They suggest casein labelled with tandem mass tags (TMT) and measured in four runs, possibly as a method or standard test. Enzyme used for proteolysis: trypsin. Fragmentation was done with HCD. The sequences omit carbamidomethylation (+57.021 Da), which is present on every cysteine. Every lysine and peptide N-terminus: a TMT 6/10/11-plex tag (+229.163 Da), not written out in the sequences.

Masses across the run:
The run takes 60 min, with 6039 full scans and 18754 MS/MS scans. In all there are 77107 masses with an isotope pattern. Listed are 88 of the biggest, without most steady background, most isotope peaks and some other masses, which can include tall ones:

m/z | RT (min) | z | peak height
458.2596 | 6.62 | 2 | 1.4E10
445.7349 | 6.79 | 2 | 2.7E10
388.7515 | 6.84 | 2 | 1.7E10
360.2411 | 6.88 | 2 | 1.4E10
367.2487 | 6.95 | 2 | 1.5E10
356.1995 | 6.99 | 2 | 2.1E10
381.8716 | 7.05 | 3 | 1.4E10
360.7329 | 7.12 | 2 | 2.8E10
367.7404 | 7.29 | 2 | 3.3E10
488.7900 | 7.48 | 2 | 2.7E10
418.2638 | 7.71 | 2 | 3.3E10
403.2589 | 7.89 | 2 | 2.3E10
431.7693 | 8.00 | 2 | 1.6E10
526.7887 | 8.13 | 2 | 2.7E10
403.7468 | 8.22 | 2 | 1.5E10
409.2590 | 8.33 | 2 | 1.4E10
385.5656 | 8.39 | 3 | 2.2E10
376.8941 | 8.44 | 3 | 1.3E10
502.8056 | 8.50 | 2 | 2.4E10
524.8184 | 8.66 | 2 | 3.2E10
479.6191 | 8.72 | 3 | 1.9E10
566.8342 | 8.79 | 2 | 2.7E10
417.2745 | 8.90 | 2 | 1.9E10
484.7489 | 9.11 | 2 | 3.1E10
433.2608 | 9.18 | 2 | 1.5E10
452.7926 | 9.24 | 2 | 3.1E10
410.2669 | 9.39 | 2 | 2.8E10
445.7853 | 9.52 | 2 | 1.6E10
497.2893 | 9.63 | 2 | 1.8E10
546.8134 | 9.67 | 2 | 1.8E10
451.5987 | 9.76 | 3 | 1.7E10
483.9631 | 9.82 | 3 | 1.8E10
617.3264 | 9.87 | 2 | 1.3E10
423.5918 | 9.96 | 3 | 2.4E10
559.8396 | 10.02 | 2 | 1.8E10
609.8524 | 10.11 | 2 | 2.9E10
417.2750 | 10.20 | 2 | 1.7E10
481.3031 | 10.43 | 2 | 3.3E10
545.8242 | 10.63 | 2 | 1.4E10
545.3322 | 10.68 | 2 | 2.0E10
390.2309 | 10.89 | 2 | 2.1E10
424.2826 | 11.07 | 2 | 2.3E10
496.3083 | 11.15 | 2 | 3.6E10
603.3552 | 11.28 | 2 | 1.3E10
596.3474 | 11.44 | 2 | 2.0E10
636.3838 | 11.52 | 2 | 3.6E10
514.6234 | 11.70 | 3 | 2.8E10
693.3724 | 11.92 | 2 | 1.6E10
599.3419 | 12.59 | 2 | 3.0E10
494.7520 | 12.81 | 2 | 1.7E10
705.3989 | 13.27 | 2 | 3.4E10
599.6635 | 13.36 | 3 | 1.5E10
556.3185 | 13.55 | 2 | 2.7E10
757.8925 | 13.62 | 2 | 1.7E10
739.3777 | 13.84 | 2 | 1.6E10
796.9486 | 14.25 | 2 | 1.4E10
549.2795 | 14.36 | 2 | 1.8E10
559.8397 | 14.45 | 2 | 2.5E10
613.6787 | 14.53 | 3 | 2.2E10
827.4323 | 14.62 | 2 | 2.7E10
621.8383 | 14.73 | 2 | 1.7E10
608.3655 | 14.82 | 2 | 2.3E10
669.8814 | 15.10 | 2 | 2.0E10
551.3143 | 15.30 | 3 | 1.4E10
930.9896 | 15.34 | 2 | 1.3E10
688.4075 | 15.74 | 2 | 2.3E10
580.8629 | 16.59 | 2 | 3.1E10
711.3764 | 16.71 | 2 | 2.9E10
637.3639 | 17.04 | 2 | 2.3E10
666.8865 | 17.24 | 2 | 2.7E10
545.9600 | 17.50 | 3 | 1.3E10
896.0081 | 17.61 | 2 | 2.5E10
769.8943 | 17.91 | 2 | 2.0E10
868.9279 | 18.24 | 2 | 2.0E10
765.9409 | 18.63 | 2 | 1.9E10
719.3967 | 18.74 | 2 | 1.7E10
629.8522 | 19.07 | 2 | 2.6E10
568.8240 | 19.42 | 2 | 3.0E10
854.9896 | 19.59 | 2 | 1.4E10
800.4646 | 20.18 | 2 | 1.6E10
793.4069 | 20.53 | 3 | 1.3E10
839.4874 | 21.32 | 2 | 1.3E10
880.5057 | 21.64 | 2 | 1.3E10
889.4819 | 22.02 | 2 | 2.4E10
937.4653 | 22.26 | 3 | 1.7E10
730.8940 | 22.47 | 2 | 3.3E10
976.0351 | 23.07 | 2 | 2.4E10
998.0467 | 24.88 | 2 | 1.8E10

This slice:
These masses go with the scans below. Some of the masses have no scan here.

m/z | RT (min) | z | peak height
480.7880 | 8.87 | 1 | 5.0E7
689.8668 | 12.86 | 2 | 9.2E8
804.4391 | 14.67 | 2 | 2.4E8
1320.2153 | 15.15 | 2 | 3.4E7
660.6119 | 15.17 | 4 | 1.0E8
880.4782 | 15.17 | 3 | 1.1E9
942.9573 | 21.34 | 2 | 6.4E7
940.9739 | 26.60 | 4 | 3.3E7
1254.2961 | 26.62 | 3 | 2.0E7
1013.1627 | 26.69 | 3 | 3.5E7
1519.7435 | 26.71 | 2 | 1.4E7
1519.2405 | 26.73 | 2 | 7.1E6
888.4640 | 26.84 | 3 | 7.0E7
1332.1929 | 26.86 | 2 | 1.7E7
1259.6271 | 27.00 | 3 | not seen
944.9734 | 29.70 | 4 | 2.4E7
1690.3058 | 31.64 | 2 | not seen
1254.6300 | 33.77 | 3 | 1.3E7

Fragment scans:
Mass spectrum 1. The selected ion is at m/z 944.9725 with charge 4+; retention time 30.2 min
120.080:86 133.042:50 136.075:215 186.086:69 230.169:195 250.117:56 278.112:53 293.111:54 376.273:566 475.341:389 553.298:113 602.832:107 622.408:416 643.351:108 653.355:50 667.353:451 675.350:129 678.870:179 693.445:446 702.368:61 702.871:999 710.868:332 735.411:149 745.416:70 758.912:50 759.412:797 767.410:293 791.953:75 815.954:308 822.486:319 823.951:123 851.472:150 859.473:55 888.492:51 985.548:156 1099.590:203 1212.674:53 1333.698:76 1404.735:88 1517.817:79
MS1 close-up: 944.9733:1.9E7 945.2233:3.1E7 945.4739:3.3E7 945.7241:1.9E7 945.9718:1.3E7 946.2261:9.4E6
Interpreted peaks:
y1 376.273
y2 475.341
y3 622.408
y4 693.445
y5 822.486
y6 985.548
y7 1099.590
y8 1212.674
b7 2+ 675.350
b8 2+ 710.868
b9 2+ 767.410
b10 2+ 823.951
b11 2+ 859.473
int. GQ 186.086
int. NY-CO 250.117
int. NY 278.112
int. YE 293.111
imm F 120.080
imm C(cam) 133.042
imm Y 136.075
tag ion 230.169
Sequence: M(ox)KEEEVEALLAGQEDSNGCINYEAFVK
Estimated probability: 99%

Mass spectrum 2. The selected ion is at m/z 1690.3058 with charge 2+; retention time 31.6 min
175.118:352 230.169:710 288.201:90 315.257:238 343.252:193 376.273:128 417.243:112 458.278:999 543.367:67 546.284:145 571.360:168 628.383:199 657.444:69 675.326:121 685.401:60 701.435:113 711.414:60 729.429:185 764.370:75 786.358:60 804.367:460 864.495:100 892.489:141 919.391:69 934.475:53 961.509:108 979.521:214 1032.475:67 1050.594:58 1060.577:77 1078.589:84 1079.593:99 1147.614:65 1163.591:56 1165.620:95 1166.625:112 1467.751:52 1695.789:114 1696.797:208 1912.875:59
Interpreted peaks:
y1 175.118
y3 417.243
y4 546.284
y5 675.326
y6 804.367
y7 919.391
y8 1032.475
y15 1695.789
b1 343.252
b2 458.278
b3 571.360
b4 628.383
b5 729.429
b6 892.489
b7 979.521
b8 1078.589
b9 1165.620
y6-H2O 786.358
b5-H2O 711.414
b7-H2O 961.509
b8-H2O 1060.577
b9-H2O 1147.614
a1 315.257
a3 543.367
a5 701.435
a6 864.495
a8 1050.594
tag ion 230.169
b8 isotope 1079.593
b9 isotope 1166.625
y15 isotope 1696.797
Sequence: IDIGTYSVSVSDTDGVSSSFVLDEEELER isolated at M+2
Estimated probability: 99%

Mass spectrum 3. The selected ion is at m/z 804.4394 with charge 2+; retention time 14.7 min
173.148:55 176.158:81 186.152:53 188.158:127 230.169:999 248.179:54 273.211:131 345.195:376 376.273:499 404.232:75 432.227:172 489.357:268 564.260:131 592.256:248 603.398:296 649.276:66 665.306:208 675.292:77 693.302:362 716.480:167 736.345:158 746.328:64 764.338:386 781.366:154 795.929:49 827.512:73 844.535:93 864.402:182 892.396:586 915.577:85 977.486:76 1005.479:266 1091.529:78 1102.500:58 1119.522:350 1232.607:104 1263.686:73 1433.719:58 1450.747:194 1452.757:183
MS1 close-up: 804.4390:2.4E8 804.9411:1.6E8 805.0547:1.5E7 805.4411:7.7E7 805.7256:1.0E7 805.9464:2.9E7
Interpreted peaks:
y1 376.273
y2 489.357
y3 603.398
y4 716.480
y5 844.535
y6 915.577
y9 1263.686
b1 345.195
b2 432.227
b3 592.256
b4 693.302
b5 764.338
b6 892.396
b7 1005.479
b8 1119.522
b9 1232.607
y5-NH3 827.512
b4-H2O 675.292
b5-H2O 746.328
b8-NH3 1102.500
a2 404.232
a3 564.260
a4 665.306
a5 736.345
a6 864.402
a7 977.486
a8 1091.529
precursor-NH3 2+ 795.929
tag ion 230.169
Sequence: DSCTAQLNIK
Estimated probability: 99%

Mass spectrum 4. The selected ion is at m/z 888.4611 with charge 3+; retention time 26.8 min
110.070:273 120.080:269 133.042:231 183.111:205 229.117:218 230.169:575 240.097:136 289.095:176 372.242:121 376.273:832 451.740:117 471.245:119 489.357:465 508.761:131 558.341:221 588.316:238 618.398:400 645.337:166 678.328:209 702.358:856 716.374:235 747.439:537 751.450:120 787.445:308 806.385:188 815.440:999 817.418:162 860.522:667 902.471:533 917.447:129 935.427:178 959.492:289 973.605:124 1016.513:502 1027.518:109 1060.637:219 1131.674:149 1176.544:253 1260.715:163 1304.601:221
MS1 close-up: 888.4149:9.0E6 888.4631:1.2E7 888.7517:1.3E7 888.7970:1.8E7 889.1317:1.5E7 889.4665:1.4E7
Interpreted peaks:
y1 376.273
y2 489.357
y3 618.398
y4 747.439
y5 860.522
y6 973.605
y7 1060.637
y8 1131.674
y9 1260.715
b2 372.242
b4 588.316
b5 645.337
b6 702.358
b7 815.440
b8 902.471
b9 959.492
b10 1016.513
b11 1176.544
b12 1304.601
a7 787.445
int. VE 229.117
int. CQ 289.095
imm C(cam) 133.042
tag ion 230.169
Sequence: AASEGGISGGCQVEASILEELK
Estimated probability: 99%

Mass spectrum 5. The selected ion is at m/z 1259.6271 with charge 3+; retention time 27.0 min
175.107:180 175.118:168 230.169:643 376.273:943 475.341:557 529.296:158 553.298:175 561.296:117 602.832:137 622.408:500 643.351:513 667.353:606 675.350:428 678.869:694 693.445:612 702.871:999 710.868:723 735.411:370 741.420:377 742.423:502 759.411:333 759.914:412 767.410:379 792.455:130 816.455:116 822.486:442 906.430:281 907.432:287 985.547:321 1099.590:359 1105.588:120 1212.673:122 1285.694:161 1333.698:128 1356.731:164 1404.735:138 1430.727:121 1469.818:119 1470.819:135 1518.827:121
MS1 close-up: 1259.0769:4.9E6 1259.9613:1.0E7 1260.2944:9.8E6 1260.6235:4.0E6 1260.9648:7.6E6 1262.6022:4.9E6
The same neutral mass as scan 1, at another charge, but 3 min earlier. The peaks in common include scan 1's y1, y2, y3, y4, y5, y6, y7 and y8.
Interpreted peaks:
y1 376.273
y2 475.341
y3 622.408
y4 693.445
y5 822.486
y6 985.547
y7 1099.590
y8 1212.673
b5 2+ 561.296
b7 2+ 675.350
b8 2+ 710.868
b9 2+ 767.410
b7-CH4SO 1285.694
b8-CH4SO 1356.731
b9-CH4SO 1469.818
tag ion 230.169
b9-CH4SO isotope 1470.819
Sequence: M(ox)KEEEVEALLAGQEDSNGCINYEAFVK
Estimated probability: 90%

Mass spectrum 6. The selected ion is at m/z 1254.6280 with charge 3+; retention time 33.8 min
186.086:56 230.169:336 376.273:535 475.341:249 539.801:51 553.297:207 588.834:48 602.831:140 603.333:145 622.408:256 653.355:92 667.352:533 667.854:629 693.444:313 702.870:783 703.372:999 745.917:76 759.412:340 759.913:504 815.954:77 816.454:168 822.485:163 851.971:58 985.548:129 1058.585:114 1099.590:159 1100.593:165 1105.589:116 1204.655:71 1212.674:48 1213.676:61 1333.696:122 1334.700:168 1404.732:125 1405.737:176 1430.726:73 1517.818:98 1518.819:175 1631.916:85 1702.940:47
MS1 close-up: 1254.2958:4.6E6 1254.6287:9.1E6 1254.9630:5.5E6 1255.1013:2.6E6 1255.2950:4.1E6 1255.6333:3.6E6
Interpreted peaks:
y1 376.273
y2 475.341
y3 622.408
y4 693.444
y5 822.485
y6 985.548
y7 1099.590
y8 1212.674
b5 1105.589
b5 2+ 553.297
b6 1204.655
b6 2+ 602.831
b7 1333.696
b7 2+ 667.352
b8 1404.732
b8 2+ 702.870
b9 1517.818
b9 2+ 759.412
b10 2+ 815.954
int. GQ 186.086
tag ion 230.169
b6 2+ isotope 603.333
b7 2+ isotope 667.854
b8 2+ isotope 703.372
b9 2+ isotope 759.913
y7 isotope 1100.593
y8 isotope 1213.676
b7 isotope 1334.700
b8 isotope 1405.737
b9 isotope 1518.819
Sequence: MKEEEVEALLAGQEDSN(deam)GCINYEAFVK
Estimated probability: 45%
Next best: MKEEEVEALLAGQEDSNGCINYEAFVK isolated at M+1 (40%); MKEEEVEALLAGQ(deam)EDSNGCINYEAFVK (5%)

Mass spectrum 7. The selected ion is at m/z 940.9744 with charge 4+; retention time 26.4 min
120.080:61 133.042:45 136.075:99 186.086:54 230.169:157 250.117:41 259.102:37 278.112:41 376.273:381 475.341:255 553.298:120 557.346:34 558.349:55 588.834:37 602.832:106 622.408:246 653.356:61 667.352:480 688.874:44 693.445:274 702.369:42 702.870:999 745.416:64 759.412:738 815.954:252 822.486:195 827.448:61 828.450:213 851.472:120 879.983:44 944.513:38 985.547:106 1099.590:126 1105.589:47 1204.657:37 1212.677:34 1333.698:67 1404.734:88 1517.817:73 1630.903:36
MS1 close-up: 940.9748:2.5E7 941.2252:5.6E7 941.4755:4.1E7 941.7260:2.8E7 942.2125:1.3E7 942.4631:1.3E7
Against scan 5, the neutral mass is about 15.99 Da lighter. Recurring here: that scan's y1, y2, y3, y4, y5, y6, y7 and y8. Shifted by that mass, divided by the ion's charge: scan 5's b5 2+ to 553.298, b7 2+ to 667.352, b8 2+ to 702.870, b9 2+ to 759.412.
Interpreted peaks:
y1 376.273
y2 475.341
y3 622.408
y4 693.445
y5 822.486
y6 985.547
y7 1099.590
y8 1212.677
b5 1105.589
b5 2+ 553.298
b6 1204.657
b6 2+ 602.832
b7 1333.698
b7 2+ 667.352
b8 1404.734
b8 2+ 702.870
b9 1517.817
b9 2+ 759.412
b10 1630.903
b10 2+ 815.954
b11 2+ 851.472
b12 2+ 879.983
int. GQ 186.086
int. NY-CO 250.117
int. SNG 259.102
int. NY 278.112
imm F 120.080
imm C(cam) 133.042
imm Y 136.075
tag ion 230.169
Sequence: MKEEEVEALLAGQEDSNGCINYEAFVK
Estimated probability: 99%

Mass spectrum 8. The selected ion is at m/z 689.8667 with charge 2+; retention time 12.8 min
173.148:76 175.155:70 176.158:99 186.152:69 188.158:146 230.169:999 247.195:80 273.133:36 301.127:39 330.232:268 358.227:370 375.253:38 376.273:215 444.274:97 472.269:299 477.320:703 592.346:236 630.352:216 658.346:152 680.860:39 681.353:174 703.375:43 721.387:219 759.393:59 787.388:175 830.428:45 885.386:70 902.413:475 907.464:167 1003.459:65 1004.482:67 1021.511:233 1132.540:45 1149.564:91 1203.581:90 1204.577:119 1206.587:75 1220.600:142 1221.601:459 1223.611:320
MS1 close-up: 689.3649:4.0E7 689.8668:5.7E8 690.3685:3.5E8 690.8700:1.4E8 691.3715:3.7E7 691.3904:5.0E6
Interpreted peaks:
y1 376.273
y2 477.320
y3 592.346
y4 721.387
y5 907.464
y6 1021.511
b1 358.227
b2 472.269
b3 658.346
b4 787.388
b5 902.413
b6 1003.459
y4-H2O 703.375
y6-NH3 1004.482
b5-NH3 885.386
a1 330.232
a2 444.274
a3 630.352
a4 759.393
precursor-H2O 2+ 680.860
precursor-NH3 2+ 681.353
int. NW-CO 273.133
int. NW 301.127
tag ion 230.169
Sequence: QNWEDTK
Estimated probability: 99%

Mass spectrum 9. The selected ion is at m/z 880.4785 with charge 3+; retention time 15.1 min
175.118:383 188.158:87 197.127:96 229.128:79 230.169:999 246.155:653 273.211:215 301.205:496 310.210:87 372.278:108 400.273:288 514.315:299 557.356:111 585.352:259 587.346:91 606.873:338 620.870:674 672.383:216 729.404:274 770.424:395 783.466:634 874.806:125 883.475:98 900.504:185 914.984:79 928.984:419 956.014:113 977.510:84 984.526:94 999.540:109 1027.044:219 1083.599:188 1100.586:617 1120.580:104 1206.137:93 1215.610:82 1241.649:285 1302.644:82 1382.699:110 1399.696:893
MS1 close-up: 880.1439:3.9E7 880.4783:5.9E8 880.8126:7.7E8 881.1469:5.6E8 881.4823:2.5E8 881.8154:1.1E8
Interpreted peaks:
y1 175.118
y2 246.155
y5 587.346
y7 783.466
y9 999.540
y10 1100.586
y11 1215.610
y12 1302.644
y13 1399.696
y16 2+ 956.014
y17 2+ 984.526
y20 2+ 1120.580
b1 301.205
b2 400.273
b3 514.315
b4 585.352
b5 672.383
b6 729.404
b8 883.475
b9 2+ 620.870
b12 2+ 770.424
b15 2+ 928.984
b16 2+ 977.510
b17 2+ 1027.044
y2-NH3 229.128
a1 273.211
a2 372.278
a4 557.356
precursor-NH3 3+ 874.806
int. PV 197.127
int. PVL 310.210
tag ion 230.169
Sequence: AVNASGPGKPSDTSEPVLVEAR
Estimated probability: 99%

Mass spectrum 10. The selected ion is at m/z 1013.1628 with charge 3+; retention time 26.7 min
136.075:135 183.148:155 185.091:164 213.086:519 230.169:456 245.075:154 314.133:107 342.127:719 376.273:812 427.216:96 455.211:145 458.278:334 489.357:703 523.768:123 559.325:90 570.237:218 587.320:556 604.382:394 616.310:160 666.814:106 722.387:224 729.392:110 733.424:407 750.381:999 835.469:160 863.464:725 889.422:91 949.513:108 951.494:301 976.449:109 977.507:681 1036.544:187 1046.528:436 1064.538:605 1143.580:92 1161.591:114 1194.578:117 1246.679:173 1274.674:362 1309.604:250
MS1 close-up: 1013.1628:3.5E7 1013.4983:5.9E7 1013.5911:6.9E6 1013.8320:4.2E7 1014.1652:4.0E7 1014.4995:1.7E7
Interpreted peaks:
y1 376.273
y2 489.357
y3 604.382
y4 733.424
y6 951.494
y8 1194.578
y9 1309.604
b2 458.278
b3 587.320
b4 750.381
b5 863.464
b6 977.507
b7 1064.538
b8 1161.591
b9 1274.674
b7-H2O 1046.528
b8-H2O 1143.580
a3 559.325
a4 722.387
a5 835.469
a6 949.513
a7 1036.544
a9 1246.679
int. SP 185.091
int. PD 213.086
int. DE 245.075
int. PDE 342.127
int. LPDE 455.211
int. PDEID 570.237
imm Y 136.075
tag ion 230.169
Sequence: LDEYLNSPLPDEIDENSMEDIK
Estimated probability: 99%

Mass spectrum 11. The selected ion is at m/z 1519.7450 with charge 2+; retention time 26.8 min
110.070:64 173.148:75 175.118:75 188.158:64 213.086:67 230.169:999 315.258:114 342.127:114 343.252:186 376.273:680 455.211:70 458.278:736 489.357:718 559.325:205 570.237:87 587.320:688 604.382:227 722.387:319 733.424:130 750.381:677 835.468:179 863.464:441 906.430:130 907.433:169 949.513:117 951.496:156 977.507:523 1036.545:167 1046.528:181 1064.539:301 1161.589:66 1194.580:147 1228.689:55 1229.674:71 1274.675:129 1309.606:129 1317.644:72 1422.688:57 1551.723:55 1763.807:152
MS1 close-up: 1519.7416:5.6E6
Interpreted peaks:
y1 376.273
y2 489.357
y3 604.382
y4 733.424
y6 951.496
y8 1194.580
y9 1309.606
y10 1422.688
y11 1551.723
y13 1763.807
b1 343.252
b2 458.278
b3 587.320
b4 750.381
b5 863.464
b6 977.507
b7 1064.539
b8 1161.589
b9 1274.675
b7-H2O 1046.528
a1 315.258
a3 559.325
a4 722.387
a5 835.468
a6 949.513
a7 1036.545
int. PD 213.086
int. PDE 342.127
int. LPDE 455.211
int. PDEID 570.237
tag ion 230.169
Sequence: LDEYLNSPLPDEIDENSMEDIK isolated at M+1
Estimated probability: 99%

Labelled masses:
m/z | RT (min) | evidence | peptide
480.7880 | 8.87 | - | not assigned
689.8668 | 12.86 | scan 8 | QNWEDTK
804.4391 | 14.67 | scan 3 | DSCTAQLNIK
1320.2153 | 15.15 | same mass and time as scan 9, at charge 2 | AVNASGPGKPSDTSEPVLVEAR
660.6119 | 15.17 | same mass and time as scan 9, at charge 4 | AVNASGPGKPSDTSEPVLVEAR
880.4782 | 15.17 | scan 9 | AVNASGPGKPSDTSEPVLVEAR
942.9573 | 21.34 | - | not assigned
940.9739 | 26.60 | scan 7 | MKEEEVEALLAGQEDSNGCINYEAFVK
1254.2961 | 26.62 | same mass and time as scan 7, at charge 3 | MKEEEVEALLAGQEDSNGCINYEAFVK
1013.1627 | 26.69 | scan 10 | LDEYLNSPLPDEIDENSMEDIK
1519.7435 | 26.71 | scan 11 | LDEYLNSPLPDEIDENSMEDIK isolated at M+1
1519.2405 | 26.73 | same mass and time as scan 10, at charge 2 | LDEYLNSPLPDEIDENSMEDIK
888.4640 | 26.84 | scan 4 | AASEGGISGGCQVEASILEELK
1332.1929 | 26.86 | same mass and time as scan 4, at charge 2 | AASEGGISGGCQVEASILEELK
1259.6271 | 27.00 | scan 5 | M(ox)KEEEVEALLAGQEDSNGCINYEAFVK
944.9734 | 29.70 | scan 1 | M(ox)KEEEVEALLAGQEDSNGCINYEAFVK
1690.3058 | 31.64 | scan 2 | IDIGTYSVSVSDTDGVSSSFVLDEEELER isolated at M+2
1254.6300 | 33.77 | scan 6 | MKEEEVEALLAGQEDSN(deam)GCINYEAFVK (modification uncertain)